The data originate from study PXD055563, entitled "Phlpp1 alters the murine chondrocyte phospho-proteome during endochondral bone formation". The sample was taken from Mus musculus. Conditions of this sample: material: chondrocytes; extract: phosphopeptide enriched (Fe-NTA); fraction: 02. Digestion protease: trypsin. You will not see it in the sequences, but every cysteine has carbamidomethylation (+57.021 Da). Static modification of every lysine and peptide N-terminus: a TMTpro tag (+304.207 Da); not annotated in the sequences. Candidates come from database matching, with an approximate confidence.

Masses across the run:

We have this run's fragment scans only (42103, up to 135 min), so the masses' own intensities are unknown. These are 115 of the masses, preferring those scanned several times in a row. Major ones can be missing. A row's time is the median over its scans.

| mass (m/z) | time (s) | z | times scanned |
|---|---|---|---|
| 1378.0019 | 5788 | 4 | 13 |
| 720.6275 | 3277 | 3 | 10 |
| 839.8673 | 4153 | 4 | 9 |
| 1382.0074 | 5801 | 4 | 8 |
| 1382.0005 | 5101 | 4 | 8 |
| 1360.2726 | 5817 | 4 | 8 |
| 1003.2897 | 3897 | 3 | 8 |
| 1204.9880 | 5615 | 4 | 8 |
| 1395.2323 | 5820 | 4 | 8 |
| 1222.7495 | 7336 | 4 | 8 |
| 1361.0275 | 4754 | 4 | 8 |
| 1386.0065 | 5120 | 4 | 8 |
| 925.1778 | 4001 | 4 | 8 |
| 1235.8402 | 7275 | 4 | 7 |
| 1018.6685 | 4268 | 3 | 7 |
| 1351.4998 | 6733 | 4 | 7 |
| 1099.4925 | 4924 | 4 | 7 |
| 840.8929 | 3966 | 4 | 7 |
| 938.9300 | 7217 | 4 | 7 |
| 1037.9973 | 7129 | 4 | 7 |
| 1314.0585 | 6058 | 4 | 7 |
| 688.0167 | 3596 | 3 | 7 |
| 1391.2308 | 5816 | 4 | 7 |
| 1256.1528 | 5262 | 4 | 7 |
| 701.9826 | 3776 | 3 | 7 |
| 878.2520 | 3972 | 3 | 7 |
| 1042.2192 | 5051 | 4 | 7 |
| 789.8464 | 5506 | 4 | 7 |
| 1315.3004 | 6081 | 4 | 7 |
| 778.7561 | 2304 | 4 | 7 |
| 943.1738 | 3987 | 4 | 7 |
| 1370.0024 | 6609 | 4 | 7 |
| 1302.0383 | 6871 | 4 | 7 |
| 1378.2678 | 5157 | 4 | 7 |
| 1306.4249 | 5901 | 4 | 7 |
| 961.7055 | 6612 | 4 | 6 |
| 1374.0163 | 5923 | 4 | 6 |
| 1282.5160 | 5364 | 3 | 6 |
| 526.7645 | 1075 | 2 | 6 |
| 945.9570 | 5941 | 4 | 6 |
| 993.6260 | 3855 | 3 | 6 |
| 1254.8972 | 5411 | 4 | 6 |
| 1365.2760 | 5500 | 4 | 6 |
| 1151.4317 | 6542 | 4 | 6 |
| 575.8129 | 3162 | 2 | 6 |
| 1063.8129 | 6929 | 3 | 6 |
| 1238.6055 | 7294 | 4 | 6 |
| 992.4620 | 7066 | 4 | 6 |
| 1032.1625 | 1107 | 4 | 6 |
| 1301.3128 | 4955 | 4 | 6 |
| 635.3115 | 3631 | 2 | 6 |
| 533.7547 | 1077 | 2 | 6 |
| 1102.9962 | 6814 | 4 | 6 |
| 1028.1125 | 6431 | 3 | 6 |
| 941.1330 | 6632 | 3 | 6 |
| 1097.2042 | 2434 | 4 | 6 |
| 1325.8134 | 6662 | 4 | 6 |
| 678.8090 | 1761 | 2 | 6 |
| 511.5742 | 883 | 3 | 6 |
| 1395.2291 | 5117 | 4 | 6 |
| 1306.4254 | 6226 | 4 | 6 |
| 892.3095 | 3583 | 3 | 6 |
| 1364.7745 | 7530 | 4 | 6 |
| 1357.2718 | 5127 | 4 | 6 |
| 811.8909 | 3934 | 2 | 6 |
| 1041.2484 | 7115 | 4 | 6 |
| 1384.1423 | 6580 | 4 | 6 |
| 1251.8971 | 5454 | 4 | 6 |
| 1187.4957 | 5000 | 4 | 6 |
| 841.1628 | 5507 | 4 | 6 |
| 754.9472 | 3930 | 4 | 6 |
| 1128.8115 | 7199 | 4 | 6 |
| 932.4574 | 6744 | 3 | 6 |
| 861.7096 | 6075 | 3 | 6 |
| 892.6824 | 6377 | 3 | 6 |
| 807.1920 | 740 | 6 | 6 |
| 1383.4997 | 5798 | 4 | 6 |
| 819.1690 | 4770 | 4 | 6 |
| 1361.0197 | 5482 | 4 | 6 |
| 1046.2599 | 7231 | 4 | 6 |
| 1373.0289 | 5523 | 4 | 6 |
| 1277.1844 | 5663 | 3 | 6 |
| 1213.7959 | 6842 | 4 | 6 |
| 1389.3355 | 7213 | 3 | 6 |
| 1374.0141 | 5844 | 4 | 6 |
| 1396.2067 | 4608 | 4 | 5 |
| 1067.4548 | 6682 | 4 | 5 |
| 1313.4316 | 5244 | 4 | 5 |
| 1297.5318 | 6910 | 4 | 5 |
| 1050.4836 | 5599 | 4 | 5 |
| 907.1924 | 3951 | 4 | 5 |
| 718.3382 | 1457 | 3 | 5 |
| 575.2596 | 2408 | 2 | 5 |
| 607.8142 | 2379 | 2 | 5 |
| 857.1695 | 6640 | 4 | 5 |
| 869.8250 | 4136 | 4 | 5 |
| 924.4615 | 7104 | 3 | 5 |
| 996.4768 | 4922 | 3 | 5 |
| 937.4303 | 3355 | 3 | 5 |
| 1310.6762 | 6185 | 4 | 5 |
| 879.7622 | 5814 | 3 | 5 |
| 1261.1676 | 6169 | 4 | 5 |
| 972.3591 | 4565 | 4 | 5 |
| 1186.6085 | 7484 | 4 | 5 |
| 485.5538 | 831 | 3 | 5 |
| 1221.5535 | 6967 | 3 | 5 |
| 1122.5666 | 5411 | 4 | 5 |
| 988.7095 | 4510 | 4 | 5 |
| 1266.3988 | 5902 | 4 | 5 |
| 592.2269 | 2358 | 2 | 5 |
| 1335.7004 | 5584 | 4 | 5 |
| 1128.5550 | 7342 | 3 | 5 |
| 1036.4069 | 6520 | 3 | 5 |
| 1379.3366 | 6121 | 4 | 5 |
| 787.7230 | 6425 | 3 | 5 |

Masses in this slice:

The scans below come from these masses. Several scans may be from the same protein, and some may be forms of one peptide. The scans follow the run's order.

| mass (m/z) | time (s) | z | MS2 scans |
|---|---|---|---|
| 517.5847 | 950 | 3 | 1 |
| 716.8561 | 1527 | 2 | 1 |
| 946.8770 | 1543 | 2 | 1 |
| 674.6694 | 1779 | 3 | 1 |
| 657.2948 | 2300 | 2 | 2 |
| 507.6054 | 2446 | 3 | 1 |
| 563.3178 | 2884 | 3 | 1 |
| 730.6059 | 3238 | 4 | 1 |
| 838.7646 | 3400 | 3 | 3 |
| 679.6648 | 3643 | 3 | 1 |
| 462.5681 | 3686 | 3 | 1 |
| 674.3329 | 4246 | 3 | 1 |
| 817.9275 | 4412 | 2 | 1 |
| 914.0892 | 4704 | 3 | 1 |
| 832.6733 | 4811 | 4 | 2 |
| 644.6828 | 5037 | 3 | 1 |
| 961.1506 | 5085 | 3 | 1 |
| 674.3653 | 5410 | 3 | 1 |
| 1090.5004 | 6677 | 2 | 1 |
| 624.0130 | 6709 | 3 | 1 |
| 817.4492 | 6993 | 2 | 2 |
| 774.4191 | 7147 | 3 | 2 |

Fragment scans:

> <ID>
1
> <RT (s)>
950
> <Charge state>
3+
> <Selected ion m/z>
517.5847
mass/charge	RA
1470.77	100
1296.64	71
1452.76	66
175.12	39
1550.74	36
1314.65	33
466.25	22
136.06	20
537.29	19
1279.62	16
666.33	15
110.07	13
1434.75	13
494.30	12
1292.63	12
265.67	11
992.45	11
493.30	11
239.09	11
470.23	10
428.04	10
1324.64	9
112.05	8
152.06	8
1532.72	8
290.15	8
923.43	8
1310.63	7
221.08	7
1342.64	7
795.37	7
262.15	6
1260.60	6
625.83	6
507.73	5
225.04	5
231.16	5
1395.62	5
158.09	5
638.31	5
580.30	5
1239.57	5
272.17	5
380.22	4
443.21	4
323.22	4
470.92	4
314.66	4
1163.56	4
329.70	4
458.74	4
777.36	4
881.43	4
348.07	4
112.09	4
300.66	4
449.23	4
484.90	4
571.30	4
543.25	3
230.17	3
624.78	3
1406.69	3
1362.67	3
Peak identities: y1 175.12; prec 1550.74; y4 466.25; y5 537.29; y6 666.33; imm H 110.07; b2-98(2+) 265.67; y9-98 992.45; y8 923.43; y7 795.37; b5(2+) 507.73; b1(2+) 231.16; y1-17 158.09; b8 1239.57; b4(2+) 443.21; b2(2+) 314.66; b3-98(2+) 329.70; b5-98(2+) 458.74; y7-18 777.36; imm R-17 112.09; y4-17 449.23; b8-98(2+) 571.30; b6(2+) 543.25
Assignment: RS[+79.9663]QEEAPGHR, 99%
Source protein: Neurosecretory protein VGF (Vgf, Q0VGU4)

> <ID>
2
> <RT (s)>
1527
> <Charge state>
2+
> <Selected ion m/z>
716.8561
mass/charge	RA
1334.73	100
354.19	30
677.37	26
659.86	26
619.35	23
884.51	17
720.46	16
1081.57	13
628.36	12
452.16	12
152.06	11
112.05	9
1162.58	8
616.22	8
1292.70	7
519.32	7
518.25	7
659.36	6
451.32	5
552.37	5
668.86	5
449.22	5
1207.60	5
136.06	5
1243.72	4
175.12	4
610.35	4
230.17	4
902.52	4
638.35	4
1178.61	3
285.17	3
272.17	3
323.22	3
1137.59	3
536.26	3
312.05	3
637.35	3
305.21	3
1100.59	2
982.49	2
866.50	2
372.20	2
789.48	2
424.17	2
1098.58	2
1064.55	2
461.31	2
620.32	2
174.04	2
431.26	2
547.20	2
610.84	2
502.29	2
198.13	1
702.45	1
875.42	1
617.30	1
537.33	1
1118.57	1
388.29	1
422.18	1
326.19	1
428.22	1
Peak identities: y1 175.12; intact tag 305.21; b1 461.31; y5 620.32; y3 422.18
Assignment: RQGS[+79.9663]VVCSR, 90%
Source protein: FERM domain-containing protein 8 (Frmd8, Q3UFK8)

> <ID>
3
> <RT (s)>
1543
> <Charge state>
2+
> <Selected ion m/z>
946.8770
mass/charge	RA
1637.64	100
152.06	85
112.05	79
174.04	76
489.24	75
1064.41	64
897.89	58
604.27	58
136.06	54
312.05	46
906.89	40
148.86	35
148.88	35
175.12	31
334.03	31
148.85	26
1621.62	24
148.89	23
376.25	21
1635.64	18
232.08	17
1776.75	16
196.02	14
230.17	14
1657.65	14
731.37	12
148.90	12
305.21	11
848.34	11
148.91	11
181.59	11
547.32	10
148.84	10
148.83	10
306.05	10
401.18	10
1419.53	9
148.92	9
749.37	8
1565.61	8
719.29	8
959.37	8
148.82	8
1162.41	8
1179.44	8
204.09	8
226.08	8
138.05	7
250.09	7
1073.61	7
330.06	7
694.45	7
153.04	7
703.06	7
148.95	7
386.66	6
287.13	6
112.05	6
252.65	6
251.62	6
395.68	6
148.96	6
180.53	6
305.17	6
Peak identities: y4 489.24; y9 1064.41; prec-98(2+) 897.89; y5 604.27; y1 175.12; b1 376.25; b5-98 731.37; intact tag 305.21; y7 848.34; b3 547.32; y3-17 401.18; y13-98 1419.53; y6 719.29; y8-18 959.37; y10-17 1162.41; y10 1179.44; y2-17 287.13
Assignment: AGNS[+79.9663]DSEEDDANER, 99%
Source protein: WASH complex subunit 2 (Washc2, Q6PGL7)

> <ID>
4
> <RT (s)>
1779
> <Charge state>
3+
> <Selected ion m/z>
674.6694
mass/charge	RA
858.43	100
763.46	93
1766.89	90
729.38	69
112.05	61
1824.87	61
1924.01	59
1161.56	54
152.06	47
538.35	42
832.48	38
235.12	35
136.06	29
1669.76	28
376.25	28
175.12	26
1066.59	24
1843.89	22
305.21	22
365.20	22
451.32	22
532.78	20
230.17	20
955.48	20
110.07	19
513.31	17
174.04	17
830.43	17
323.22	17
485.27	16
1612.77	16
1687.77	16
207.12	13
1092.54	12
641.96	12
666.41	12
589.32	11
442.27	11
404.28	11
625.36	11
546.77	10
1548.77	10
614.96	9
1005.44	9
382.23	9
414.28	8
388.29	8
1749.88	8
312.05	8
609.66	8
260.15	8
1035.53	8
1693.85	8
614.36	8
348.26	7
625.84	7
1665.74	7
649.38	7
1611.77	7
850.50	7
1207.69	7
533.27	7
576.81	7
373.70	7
Peak identities: b5 858.43; y4 763.46; b4 729.38; b8-98 1161.56; y2 538.35; y5-98 832.48; internal PH 235.12; b1 376.25; y7-98 1066.59; intact tag 305.21; b4(2+) 365.20; y1 451.32; b6 955.48; imm H 110.07; b2 513.31; a5 830.43; y6-98(2+) 485.27; internal PH-28 207.12; b7 1092.54; y3 666.41; b7(2+) 546.77; y11-98 1548.77; y4(2+) 382.23; b3 614.36; a1 348.26; y3-17 649.38
Assignment: AHTDEPHS[+79.9663]PQSK, 99%
Source protein: Zinc phosphodiesterase ELAC protein 2 (Elac2, Q80Y81)

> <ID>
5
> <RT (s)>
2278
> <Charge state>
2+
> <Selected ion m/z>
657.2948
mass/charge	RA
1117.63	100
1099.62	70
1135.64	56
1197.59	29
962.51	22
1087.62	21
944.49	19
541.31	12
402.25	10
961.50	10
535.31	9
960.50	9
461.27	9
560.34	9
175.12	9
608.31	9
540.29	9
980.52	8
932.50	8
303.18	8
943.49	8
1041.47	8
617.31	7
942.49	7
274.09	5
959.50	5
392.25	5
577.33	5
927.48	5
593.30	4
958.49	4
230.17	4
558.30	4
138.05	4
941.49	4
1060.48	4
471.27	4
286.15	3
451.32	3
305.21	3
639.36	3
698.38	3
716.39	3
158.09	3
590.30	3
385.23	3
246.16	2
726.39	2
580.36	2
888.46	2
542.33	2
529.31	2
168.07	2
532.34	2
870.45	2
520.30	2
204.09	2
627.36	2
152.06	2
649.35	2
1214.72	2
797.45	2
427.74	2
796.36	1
Peak identities: y4 402.25; b2-98 461.27; b3-98 560.34; y1 175.12; prec-98(2+) 608.31; y3 303.18; b1 392.25; y6-98 558.30; y5-98 471.27; y3-17 286.15; intact tag 305.21; y1-17 158.09; y2 246.16
Assignment: SS[+79.9663]VSS[+79.9663]VGAR, 70% / SS[+79.9663]VS[+79.9663]SVGAR, 15%
Positional isomers that this scan does not fully resolve.
Source protein: FERM domain-containing protein 8 (Frmd8, Q3UFK8)

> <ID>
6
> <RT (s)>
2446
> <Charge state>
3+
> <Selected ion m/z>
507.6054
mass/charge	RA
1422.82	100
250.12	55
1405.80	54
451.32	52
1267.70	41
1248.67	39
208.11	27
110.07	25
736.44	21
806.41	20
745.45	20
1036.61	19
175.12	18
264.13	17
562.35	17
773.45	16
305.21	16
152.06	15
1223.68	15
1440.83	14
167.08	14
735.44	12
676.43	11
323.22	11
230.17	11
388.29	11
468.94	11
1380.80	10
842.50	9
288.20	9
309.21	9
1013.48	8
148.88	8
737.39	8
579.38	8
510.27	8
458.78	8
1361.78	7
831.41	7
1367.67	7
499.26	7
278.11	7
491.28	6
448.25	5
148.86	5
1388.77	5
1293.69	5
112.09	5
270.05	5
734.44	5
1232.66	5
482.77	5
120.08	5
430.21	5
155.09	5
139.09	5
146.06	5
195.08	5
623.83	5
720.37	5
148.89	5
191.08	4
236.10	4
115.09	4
Peak identities: y7-98 806.41; y1 175.12; intact tag 305.21; b2(2+) 309.21; y6 737.39; y4 510.27; imm R-17 112.09; imm F 120.08; y6-17 720.37
Assignment: RRS[+79.9663]NLFTSR, 45% / RRS[+79.9663]NIFTSR, 45%
These differ only by I and L, which have the same mass.
Source protein: Arf-GAP with GTPase, ANK repeat and PH domain-containing protein 1 (Agap1, Q8BXK8) (or a close relative)

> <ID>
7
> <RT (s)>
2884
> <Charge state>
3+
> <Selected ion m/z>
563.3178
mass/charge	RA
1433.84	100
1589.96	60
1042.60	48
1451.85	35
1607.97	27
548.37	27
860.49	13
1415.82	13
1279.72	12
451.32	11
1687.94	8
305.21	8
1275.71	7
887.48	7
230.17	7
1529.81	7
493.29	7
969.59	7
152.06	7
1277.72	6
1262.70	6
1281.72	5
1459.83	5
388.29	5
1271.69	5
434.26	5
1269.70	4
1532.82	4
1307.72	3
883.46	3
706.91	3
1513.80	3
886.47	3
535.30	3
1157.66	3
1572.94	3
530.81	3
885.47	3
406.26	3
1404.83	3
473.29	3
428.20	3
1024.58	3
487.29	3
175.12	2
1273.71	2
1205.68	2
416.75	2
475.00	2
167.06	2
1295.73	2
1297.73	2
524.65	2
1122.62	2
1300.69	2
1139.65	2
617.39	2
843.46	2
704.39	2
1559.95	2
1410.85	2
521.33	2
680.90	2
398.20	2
Peak identities: b7-98 1042.60; y2 548.37; b5 860.49; y1 451.32; prec 1687.94; intact tag 305.21; b2 493.29; b1 406.26; b6(2+) 487.29; b8-98 1139.65; y3-98 617.39; b5-17 843.46; b4 704.39
Assignment: TSPNRLS[+79.9663]PK, 99%
Source protein: Zinc phosphodiesterase ELAC protein 2 (Elac2, Q80Y81)

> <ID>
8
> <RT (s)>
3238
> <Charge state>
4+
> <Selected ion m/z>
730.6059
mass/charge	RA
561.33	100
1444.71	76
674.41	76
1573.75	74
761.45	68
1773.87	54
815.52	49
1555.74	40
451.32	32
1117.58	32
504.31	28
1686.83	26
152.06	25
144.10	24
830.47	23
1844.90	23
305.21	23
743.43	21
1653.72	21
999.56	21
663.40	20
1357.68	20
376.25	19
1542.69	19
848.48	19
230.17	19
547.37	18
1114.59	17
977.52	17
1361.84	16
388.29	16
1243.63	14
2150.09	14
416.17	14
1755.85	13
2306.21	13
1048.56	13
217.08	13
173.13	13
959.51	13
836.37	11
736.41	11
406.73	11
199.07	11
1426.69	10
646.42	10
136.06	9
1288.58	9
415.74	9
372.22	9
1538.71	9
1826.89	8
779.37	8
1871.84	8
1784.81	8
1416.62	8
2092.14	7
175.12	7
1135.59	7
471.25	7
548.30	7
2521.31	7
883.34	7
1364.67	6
Peak identities: b3 561.33; y10-98 1444.71; b4 674.41; y11-98 1573.75; b5 761.45; y13-98 1773.87; y4 815.52; y1 451.32; b9-18 1117.58; b2 504.31; y12-98 1686.83; b6-18 830.47; y14-98 1844.90; intact tag 305.21; b5-18 743.43; y11-18 1653.72; y6-98 999.56; y9-98 1357.68; b1 376.25; y10 1542.69; b6 848.48; y7-98 1114.59; b7 977.52; y8-98 1243.63; b8 1048.56; internal SE 217.08; b7-18 959.51; y11(2+) 836.37; internal SE-18 199.07; a4 646.42; y13 1871.84; y12 1784.81; b9 1135.59
Assignment: AQGLSSEASIESNEDS[+79.9663]DHARK, 99%
Source protein: Ankyrin repeat and SAM domain-containing protein 3 (Anks3, Q9CZK6)

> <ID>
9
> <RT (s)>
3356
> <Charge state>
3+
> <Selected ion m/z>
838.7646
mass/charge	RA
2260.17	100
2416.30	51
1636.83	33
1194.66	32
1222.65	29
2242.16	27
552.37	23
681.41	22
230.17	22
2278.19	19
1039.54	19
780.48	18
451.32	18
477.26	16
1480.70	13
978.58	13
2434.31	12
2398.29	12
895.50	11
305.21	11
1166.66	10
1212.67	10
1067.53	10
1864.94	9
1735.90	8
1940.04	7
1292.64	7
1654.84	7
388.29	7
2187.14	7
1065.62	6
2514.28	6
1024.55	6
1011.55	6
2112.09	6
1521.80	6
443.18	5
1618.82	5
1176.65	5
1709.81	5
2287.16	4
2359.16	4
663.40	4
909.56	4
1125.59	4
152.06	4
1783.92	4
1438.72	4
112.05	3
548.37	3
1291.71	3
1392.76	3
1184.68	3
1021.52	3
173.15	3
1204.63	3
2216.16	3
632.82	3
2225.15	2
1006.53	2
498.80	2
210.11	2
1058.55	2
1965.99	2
Peak identities: b10-98 1636.83; b6-98 1194.66; y8 1222.65; y2 552.37; y3 681.41; y4 780.48; y1 451.32; b2 477.26; b4-98 978.58; y5 895.50; intact tag 305.21; b12-98 1864.94; b11-98 1735.90; y12-98 1940.04; b6 1292.64; b5-98 1065.62; prec 2514.28; y6 1024.55; b9-98 1521.80; internal PTED 443.18; y3-18 663.40; b3 909.56; y7 1125.59; y10 1438.72; b7-98 1291.71; b8-98 1392.76; y8-18 1204.63; y6-18 1006.53; b4-18 1058.55; b13-98 1965.99
Assignment: GDKS[+79.9663]SEPTEDVETK, 70% / GDKSS[+79.9663]EPTEDVETK, 25%
Positional isomers that this scan does not fully resolve.
Source protein: Trans-Golgi network integral membrane protein 1 (Tgoln1, Q62313) (or a close relative)

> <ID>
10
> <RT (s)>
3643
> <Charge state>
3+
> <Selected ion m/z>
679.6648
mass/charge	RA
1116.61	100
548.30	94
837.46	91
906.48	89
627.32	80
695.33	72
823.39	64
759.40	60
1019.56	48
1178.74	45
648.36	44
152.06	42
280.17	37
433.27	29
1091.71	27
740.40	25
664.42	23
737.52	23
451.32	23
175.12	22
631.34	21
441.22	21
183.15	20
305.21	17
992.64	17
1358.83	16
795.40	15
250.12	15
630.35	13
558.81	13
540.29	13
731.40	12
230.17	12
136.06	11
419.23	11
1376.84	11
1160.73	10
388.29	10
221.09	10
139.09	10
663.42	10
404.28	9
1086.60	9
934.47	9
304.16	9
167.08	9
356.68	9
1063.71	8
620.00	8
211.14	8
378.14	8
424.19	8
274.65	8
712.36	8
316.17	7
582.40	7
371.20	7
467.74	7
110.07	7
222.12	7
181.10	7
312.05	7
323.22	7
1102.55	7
Peak identities: y10-98 1116.61; b2 548.30; y7 837.46; y8-98 906.48; y5 627.32; b3 695.33; b4 823.39; b4-64 759.40; y9-98 1019.56; b1 433.27; y6 740.40; y1 175.12; b3-64 631.34; y3 441.22; internal PL-28 183.15; intact tag 305.21; a4 795.40; y10-98(2+) 558.81; y4 540.29; y7(2+) 419.23; y2 304.16; internal PL 211.14; internal PLS[+79.9663] 378.14; y3-17 424.19; imm H 110.07; b7-98 1102.55
Assignment: QDM[+15.9949]QPLS[+79.9663]PISVHER, 99%
Source protein: Retinoblastoma-like protein 1 (Rbl1, Q64701)

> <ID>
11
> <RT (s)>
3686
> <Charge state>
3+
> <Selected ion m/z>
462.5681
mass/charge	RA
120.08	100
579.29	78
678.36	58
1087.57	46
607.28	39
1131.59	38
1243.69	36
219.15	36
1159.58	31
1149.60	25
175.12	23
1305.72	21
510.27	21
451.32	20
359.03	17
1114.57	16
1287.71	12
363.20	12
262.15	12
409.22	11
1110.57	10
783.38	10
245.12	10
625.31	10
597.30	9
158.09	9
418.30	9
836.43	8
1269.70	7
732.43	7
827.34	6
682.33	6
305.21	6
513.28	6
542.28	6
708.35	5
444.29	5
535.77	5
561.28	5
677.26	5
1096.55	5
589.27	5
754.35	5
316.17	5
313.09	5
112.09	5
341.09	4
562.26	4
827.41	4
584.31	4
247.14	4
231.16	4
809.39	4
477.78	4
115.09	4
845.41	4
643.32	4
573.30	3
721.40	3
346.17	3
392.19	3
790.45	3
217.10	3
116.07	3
Peak identities: imm F 120.08; y1 175.12; y2 262.15; y3 409.22; y2-17 245.12; y5-18 625.31; y1-17 158.09; b4-98 732.43; intact tag 305.21; imm R-17 112.09; y7-98 827.41; b1(2+) 231.16; y5 643.32; y3-17 392.19
Assignment: RTT[+79.9663]SFFSR, 45% / RT[+79.9663]TSFFSR, 25% / RTTS[+79.9663]FFSR, 25%
Positional isomers that this scan does not fully resolve.
Source protein: FERM domain-containing protein 8 (Frmd8, Q3UFK8)

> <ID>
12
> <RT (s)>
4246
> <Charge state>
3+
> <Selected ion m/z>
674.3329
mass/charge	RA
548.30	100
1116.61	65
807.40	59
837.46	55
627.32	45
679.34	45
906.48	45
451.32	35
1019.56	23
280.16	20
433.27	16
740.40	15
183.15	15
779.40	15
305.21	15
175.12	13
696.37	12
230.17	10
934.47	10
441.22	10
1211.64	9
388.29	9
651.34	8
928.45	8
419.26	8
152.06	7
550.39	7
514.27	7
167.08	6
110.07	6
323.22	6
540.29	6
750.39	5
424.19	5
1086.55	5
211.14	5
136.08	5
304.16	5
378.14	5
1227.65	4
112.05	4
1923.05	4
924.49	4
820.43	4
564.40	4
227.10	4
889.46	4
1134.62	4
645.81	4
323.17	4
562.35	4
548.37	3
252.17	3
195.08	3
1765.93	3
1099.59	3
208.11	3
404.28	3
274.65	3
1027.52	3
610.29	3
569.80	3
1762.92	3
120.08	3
Against scan 10, the neutral mass is about 16.00 Da lighter. Shared peaks include that scan's b2, y1, y2, y3, y4, y5, y6 and y7. Shifted by that mass: that scan's b3 to 679.34, b4 to 807.40.
Peak identities: b2 548.30; y10-98 1116.61; b4 807.40; y7 837.46; y5 627.32; b3 679.34; y8-98 906.48; y9-98 1019.56; b1 433.27; y6 740.40; internal PL-28 183.15; a4 779.40; intact tag 305.21; y1 175.12; y3 441.22; a3 651.34; imm H 110.07; y4 540.29; y3-17 424.19; b7-98 1086.55; internal PL 211.14; y2 304.16; internal PLS[+79.9663] 378.14; y7-17 820.43; y5-17 610.29
Assignment: QDMQPLS[+79.9663]PISVHER, 99%
Source protein: Retinoblastoma-like protein 1 (Rbl1, Q64701)

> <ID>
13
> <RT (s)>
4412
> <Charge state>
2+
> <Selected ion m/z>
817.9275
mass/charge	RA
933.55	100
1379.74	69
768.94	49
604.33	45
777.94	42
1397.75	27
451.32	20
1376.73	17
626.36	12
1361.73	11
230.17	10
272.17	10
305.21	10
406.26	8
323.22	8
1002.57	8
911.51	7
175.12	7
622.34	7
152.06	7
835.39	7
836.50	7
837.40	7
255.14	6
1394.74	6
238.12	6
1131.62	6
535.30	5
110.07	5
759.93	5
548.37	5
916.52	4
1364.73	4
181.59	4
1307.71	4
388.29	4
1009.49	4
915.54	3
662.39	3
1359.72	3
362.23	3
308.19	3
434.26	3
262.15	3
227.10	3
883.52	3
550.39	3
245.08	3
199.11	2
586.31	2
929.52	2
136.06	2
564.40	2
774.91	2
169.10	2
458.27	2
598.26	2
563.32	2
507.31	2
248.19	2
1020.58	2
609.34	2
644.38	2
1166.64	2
Peak identities: y9 933.55; prec-98(2+) 768.94; b3-98 604.33; y6 626.36; y2 272.17; intact tag 305.21; b1 406.26; y10-98 1002.57; b6-98 911.51; y1 175.12; y8 836.50; y2-17 255.14; y11-98 1131.62; b2 535.30; y9-17 916.52; b6 1009.49; y9-18 915.54; internal PA 169.10; y4 458.27; internal PPLPAS 563.32; a2 507.31; y6-17 609.34; b9-98 1166.64
Assignment: TES[+79.9663]PPLPASVPR, 99%
Source protein: ATP-dependent DNA helicase Q5 (Recql5, Q8VID5)

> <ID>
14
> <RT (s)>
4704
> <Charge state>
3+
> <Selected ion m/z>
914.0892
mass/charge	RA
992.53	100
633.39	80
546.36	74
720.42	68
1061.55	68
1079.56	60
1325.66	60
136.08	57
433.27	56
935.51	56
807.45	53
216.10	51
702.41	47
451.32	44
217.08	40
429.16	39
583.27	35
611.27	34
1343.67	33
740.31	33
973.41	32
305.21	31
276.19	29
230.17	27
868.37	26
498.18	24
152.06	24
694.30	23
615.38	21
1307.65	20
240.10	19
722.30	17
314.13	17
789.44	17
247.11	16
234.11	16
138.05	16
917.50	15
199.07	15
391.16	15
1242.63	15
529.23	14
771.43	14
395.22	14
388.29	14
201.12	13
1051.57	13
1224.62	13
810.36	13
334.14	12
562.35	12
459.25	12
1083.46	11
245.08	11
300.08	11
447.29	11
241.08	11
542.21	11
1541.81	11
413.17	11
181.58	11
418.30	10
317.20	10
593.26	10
Peak identities: b7 992.53; b3 633.39; b2 546.36; b4 720.42; b8-18 1061.55; b8 1079.56; b10-18 1325.66; imm Y 136.08; b1 433.27; b6 935.51; b5 807.45; y2-18 216.10; b4-18 702.41; y2-17 217.08; internal PTDD 429.16; b10 1343.67; y9-98 973.41; intact tag 305.21; b3-18 615.38; internal PTD 314.13; b5-18 789.44; y2 234.11; b6-18 917.50; b9 1242.63; internal LS 201.12; a8 1051.57; b9-18 1224.62; b12 1541.81
Assignment: QLSSSQGSYTVVQPTDDS[+79.9663]LEQS, 85% / QLSSSQGSYTVVQPT[+79.9663]DDSLEQS, 15%
Positional isomers that this scan does not fully resolve.
Source protein: FERM domain-containing protein 8 (Frmd8, Q3UFK8)

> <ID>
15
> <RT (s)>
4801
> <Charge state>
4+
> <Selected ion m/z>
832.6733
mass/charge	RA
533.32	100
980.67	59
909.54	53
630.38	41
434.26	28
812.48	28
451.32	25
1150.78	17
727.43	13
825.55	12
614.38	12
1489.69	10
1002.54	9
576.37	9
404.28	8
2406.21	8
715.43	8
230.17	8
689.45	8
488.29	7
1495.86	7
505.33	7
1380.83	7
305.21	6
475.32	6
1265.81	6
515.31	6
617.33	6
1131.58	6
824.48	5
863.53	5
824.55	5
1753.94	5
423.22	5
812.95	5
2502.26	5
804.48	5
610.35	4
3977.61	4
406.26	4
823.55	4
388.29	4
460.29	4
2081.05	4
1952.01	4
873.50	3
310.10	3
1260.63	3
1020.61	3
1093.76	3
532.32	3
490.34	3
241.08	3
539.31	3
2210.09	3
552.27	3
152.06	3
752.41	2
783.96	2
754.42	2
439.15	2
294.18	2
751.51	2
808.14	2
Peak identities: b2 533.32; y3 980.67; b3 630.38; b1 434.26; y1 451.32; y5 1150.78; b4 727.43; y16-98 2406.21; internal PPPPV 488.29; y8 1495.86; a2 505.33; y7 1380.83; intact tag 305.21; y6 1265.81; b2-18 515.31; internal PPPPVE 617.33; b5 824.48; y10 1753.94; internal PPVE 423.22; y9(2+) 812.95; a1 406.26; y13-98 2081.05; y12-98 1952.01; b7 1020.61; y4 1093.76; y14-98 2210.09; internal PPVEE 552.27; internal VPP 294.18
Assignment: EVPPPPVEES[+79.9663]EEEDDDGLPKK, 99%
Source protein: Anthrax toxin receptor 1 (Antxr1, Q9CZ52)

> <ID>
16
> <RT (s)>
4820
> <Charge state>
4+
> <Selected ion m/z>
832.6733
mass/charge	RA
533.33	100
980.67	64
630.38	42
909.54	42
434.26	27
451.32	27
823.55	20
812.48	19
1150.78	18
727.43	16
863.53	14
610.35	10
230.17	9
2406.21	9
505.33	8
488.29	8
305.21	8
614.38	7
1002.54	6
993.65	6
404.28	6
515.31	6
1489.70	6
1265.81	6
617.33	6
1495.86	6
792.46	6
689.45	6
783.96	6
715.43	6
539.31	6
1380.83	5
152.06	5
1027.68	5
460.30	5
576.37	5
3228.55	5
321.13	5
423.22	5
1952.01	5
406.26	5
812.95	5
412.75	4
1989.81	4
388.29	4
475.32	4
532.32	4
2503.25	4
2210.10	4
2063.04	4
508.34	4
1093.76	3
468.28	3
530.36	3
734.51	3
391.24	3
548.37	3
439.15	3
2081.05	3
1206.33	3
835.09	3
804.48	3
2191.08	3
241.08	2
Same precursor as scan 15 and at about the same time. Shared peaks include scan 15's y1, y3, y4, y5, y6, y7, y8 and y9(2+).
Peak identities: b2 533.33; y3 980.67; b3 630.38; b1 434.26; y1 451.32; y5 1150.78; b4 727.43; y16-98 2406.21; a2 505.33; internal PPPPV 488.29; intact tag 305.21; b2-18 515.31; y6 1265.81; internal PPPPVE 617.33; y8 1495.86; y7 1380.83; internal PPVE 423.22; y12-98 1952.01; a1 406.26; y9(2+) 812.95; y17-98 2503.25; y14-98 2210.10; y4 1093.76; internal PK 530.36; internal VPPP 391.24; y13-98 2081.05
Assignment: EVPPPPVEES[+79.9663]EEEDDDGLPKK, 99%
Source protein: Anthrax toxin receptor 1 (Antxr1, Q9CZ52)

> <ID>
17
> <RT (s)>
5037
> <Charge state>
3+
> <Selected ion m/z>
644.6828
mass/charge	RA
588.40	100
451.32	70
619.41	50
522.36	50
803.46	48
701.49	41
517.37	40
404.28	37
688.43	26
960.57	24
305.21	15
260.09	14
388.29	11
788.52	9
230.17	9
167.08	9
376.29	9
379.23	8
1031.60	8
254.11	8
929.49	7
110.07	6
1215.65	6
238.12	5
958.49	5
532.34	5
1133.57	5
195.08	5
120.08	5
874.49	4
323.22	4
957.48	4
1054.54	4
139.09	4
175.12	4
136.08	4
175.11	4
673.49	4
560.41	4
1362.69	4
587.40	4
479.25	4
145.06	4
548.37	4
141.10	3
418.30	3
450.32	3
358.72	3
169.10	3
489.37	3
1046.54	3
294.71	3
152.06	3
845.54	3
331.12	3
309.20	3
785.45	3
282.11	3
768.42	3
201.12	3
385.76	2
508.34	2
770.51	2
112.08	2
Peak identities: b3 588.40; y1 451.32; y3 619.41; y2 522.36; y5-98 803.46; b4 701.49; b2 517.37; b1 404.28; y4-98 688.43; b7 960.57; intact tag 305.21; internal SGD 260.09; b5 788.52; a1 376.29; b8 1031.60; b10-98 1215.65; y9-98 1133.57; y6-98 874.49; a4 673.49; a3 560.41; internal SG 145.06; internal PA-28 141.10; internal PA 169.10; a2 489.37; y8-98 1046.54; b6 845.54; internal SGDA 331.12; internal IS 201.12; b5-18 770.51
Assignment: VIAISGDADS[+79.9663]PAK, 99%
Source protein: Retinoblastoma-like protein 1 (Rbl1, Q64701)

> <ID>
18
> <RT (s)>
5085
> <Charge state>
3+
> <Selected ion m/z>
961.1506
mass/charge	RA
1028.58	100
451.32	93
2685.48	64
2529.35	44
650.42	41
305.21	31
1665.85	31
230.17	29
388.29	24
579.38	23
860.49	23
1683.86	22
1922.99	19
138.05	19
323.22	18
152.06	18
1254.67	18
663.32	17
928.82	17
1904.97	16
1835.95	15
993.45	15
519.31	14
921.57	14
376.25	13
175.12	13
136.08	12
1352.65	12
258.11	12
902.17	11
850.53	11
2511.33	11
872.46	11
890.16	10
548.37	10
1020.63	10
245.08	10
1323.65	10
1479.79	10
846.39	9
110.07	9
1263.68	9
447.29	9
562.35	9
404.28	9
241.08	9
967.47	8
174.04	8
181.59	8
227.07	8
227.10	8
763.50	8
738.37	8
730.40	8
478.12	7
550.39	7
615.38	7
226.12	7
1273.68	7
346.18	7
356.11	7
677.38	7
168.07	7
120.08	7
Peak identities: b7-98 1028.58; y1 451.32; y3 650.42; intact tag 305.21; y2 579.38; b5 860.49; b9-98 1254.67; b2 519.31; y6 921.57; b9 1352.65; y5 850.53; y7 1020.63; y2-17 562.35; b1 404.28; b16-98(2+) 967.47; y4 763.50; b10-98(2+) 677.38
Assignment: VDNARVS[+79.9663]PEVGS[+79.9663]ADVASIAQK, 99%
Source protein: WASH complex subunit 2 (Washc2, Q6PGL7)

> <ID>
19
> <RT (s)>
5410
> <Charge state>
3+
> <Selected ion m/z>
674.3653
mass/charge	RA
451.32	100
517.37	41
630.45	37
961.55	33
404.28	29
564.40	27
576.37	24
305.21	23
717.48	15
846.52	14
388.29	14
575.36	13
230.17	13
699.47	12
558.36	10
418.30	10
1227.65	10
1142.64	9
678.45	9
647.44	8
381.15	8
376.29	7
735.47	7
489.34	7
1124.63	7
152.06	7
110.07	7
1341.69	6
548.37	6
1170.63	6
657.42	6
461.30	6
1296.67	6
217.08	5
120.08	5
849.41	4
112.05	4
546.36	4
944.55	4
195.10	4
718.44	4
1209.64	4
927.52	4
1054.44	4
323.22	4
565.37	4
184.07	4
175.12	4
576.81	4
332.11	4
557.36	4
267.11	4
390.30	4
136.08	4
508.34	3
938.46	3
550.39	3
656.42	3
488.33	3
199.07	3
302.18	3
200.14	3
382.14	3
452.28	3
Peak identities: y1 451.32; b2 517.37; b3 630.45; b6 961.55; b1 404.28; y2 564.40; intact tag 305.21; b4 717.48; b5 846.52; b4-18 699.47; y3 678.45; a1 376.29; y4 735.47; internal SE 217.08; y4-17 718.44; internal SED 332.11; internal SE-18 199.07
Assignment: VLLSEDTS[+79.9663]GGNIK, 65% / VLLSEDT[+79.9663]SGGNIK, 35%
Positional isomers that this scan does not fully resolve.
Source protein: Isoform 1 of Natural resistance-associated macrophage protein 2 (Slc11a2, P49282-2) (or a close relative)

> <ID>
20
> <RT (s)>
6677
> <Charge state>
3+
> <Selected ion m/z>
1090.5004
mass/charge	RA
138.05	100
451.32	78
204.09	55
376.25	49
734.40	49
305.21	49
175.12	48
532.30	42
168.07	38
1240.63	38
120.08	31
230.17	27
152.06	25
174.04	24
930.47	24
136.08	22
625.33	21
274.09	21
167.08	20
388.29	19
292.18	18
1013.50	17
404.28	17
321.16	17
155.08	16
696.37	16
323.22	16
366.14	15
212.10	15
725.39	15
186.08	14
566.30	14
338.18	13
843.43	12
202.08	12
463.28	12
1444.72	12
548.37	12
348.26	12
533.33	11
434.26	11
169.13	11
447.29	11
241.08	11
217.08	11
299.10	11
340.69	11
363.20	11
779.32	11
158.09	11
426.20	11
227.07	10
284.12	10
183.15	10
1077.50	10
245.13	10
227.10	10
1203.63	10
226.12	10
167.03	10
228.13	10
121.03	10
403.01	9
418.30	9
Peak identities: b1 376.25; intact tag 305.21; y1 175.12; b3-98 532.30; y12-64 1240.63; imm F 120.08; y8 930.47; imm Y 136.08; y5 625.33; y9-64 1013.50; y2-17 321.16; y6 696.37; y2 338.18; y7 843.43; b2 463.28; y14-64 1444.72; a1 348.26; y1-17 158.09; y9 1077.50; internal GGI 228.13
Assignment: ASS[+79.9663]PNSTVSNNSTEGFGGIM[+15.9949]SFASSLYR at M+1, 75% / ASSPNS[+79.9663]TVSNNSTEGFGGIM[+15.9949]SFASSLYR at M+1, 10%
Positional isomers that this scan does not fully resolve.
Source protein: MAP kinase-activating death domain protein (Madd, Q80U28)

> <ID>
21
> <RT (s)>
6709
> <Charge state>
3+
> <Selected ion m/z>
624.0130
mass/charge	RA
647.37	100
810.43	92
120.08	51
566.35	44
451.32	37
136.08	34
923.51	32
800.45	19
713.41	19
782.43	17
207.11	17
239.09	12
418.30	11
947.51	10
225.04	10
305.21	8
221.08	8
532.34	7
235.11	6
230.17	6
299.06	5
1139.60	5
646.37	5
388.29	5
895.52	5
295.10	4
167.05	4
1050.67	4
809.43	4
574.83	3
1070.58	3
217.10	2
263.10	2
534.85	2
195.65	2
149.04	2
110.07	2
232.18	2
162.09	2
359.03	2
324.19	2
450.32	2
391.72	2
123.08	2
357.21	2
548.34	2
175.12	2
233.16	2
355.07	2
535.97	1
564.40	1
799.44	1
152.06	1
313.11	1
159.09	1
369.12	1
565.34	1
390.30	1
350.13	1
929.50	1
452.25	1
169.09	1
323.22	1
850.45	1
Peak identities: b3 647.37; b4 810.43; imm F 120.08; y2 566.35; y1 451.32; imm Y 136.08; b5 923.51; y4 800.45; y3 713.41; y4-18 782.43; internal FS-28 207.11; b1 418.30; y5 947.51; intact tag 305.21; b2 532.34; internal FS 235.11; b7-18 1139.60; a5 895.52; b6 1070.58; internal FS-18 217.10; internal FD 263.10; y4-18(2+) 391.72; y3(2+) 357.21; y2-18 548.34; a1 390.30; internal SFD 350.13; y5-18 929.50
Assignment: LNDYIFSFDK, 99%
Source protein: Arginine--tRNA ligase, cytoplasmic (Rars1, Q9D0I9)

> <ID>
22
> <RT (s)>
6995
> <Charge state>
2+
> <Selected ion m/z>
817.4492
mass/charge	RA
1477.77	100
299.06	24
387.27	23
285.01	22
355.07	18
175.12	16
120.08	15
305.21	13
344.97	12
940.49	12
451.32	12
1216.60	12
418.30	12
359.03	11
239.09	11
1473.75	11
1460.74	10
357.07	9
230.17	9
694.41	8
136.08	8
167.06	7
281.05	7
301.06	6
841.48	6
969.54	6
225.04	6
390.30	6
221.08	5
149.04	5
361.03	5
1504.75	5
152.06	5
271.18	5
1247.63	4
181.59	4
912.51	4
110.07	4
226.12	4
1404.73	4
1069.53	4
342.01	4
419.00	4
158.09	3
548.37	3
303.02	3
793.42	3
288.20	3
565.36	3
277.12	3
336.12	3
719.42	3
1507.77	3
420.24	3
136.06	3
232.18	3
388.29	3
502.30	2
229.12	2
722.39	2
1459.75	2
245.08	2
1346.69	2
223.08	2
Peak identities: y3 387.27; y1 175.12; imm F 120.08; intact tag 305.21; y8 940.49; y10 1216.60; b1 418.30; b3 694.41; imm Y 136.08; b4 841.48; b6 969.54; a1 390.30; y2-17 271.18; b8 1247.63; b5 912.51; y9 1069.53; y1-17 158.09; y7 793.42; y2 288.20; b2 565.36; internal GYD 336.12; y4 502.30; y6 722.39; b9 1346.69
Assignment: LFEFAGYDVLR, 99%
Source protein: Arginine--tRNA ligase, cytoplasmic (Rars1, Q9D0I9)

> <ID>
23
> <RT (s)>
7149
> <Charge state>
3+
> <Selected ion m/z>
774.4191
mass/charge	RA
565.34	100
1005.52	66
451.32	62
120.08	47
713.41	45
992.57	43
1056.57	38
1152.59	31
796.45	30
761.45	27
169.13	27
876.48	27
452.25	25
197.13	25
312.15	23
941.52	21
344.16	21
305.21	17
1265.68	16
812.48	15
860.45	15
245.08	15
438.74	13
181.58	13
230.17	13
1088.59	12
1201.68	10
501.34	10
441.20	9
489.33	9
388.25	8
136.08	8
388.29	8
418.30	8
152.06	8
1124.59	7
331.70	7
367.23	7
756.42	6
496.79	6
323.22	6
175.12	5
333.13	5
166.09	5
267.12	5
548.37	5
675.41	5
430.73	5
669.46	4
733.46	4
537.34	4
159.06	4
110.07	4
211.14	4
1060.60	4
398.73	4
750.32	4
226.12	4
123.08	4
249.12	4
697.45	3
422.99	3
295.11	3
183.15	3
Peak identities: b2 565.34; b6 1005.52; y1 451.32; imm F 120.08; y3 713.41; y6-64 992.57; y6 1056.57; b7 1152.59; y4-64 796.45; b4 761.45; internal PV-28 169.13; b5 876.48; b1 452.25; internal PV 197.13; internal PVD 312.15; b6-64 941.52; internal PVM[+15.9949] 344.16; intact tag 305.21; b8 1265.68; b5-64 812.48; y4 860.45; internal DE 245.08; b7-64 1088.59; b8-64 1201.68; b2-64 501.34; internal PVDE 441.20; a7 1124.59; internal M[+15.9949]F-28 267.12; y4(2+) 430.73; a4 733.46; a2 537.34; internal LP 211.14; y4-64(2+) 398.73; b4-64 697.45; internal M[+15.9949]F 295.11; internal LP-28 183.15
Assignment: M[+15.9949]LPVDEFLPVM[+15.9949]FDK, 99%
Source protein: Procollagen galactosyltransferase 1 (Colgalt1, Q8K297)

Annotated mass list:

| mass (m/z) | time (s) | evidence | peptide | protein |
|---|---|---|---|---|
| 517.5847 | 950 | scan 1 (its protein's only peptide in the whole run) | RS[+79.9663]QEEAPGHR | Vgf (rests on one peptide) |
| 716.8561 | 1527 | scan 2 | RQGS[+79.9663]VVCSR | Frmd8 |
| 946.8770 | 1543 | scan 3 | AGNS[+79.9663]DSEEDDANER | Washc2 |
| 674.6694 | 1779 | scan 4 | AHTDEPHS[+79.9663]PQSK | Elac2 |
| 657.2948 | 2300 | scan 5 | SS[+79.9663]VSS[+79.9663]VGAR (site uncertain) | Frmd8 |
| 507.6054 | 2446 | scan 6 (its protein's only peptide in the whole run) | RRS[+79.9663]NLFTSR (I or L uncertain) | Agap1 (or a close relative) (rests on one peptide) |
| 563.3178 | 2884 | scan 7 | TSPNRLS[+79.9663]PK | Elac2 |
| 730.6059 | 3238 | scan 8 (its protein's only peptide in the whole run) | AQGLSSEASIESNEDS[+79.9663]DHARK | Anks3 (rests on one peptide) |
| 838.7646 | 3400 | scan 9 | GDKS[+79.9663]SEPTEDVETK (site uncertain) | Tgoln1 (or a close relative) |
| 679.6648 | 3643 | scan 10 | QDM[+15.9949]QPLS[+79.9663]PISVHER | Rbl1 |
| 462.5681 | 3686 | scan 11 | RTT[+79.9663]SFFSR (site uncertain) | Frmd8 |
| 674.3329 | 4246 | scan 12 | QDMQPLS[+79.9663]PISVHER | Rbl1 |
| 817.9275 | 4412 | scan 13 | TES[+79.9663]PPLPASVPR | Recql5 |
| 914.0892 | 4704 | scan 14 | QLSSSQGSYTVVQPTDDS[+79.9663]LEQS (site uncertain) | Frmd8 |
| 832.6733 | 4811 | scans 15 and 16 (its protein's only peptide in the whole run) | EVPPPPVEES[+79.9663]EEEDDDGLPKK | Antxr1 (rests on one peptide) |
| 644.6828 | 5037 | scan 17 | VIAISGDADS[+79.9663]PAK | Rbl1 |
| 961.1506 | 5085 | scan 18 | VDNARVS[+79.9663]PEVGS[+79.9663]ADVASIAQK | Washc2 |
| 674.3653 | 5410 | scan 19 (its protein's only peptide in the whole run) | VLLSEDTS[+79.9663]GGNIK (site uncertain) | Slc11a2 (or a close relative) (rests on one peptide) |
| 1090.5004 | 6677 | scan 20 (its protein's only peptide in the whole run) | ASS[+79.9663]PNSTVSNNSTEGFGGIM[+15.9949]SFASSLYR at M+1 (site uncertain) | Madd (rests on one peptide) |
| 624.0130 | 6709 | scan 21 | LNDYIFSFDK | Rars1 |
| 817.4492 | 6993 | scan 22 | LFEFAGYDVLR | Rars1 |
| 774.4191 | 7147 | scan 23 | M[+15.9949]LPVDEFLPVM[+15.9949]FDK | Colgalt1 |

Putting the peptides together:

- Scans 2, 5, 11 and 14: 4 peptides of FERM domain-containing protein 8 (Frmd8, Q3UFK8). These scans cover residues 20-28, 406-414 and 437-466 of its 466 residues.
- Scans 3 and 18: 2 peptides of WASH complex subunit 2 (Washc2, Q6PGL7). These scans cover residues 154-167 and 741-761 of its 1334 residues.
- Scans 4 and 7: 2 peptides of Zinc phosphodiesterase ELAC protein 2 (Elac2, Q80Y81). These scans cover residues 194-202 and 808-819 of its 831 residues.
- Scans 10, 12 and 17: 2 peptides of Retinoblastoma-like protein 1 (Rbl1, Q64701). These scans cover residues 634-647 and 1027-1039 of its 1063 residues.
- Scans 21 and 22: 2 peptides of Arginine--tRNA ligase, cytoplasmic (Rars1, Q9D0I9). These scans cover residues 224-234 and 513-522 of its 660 residues.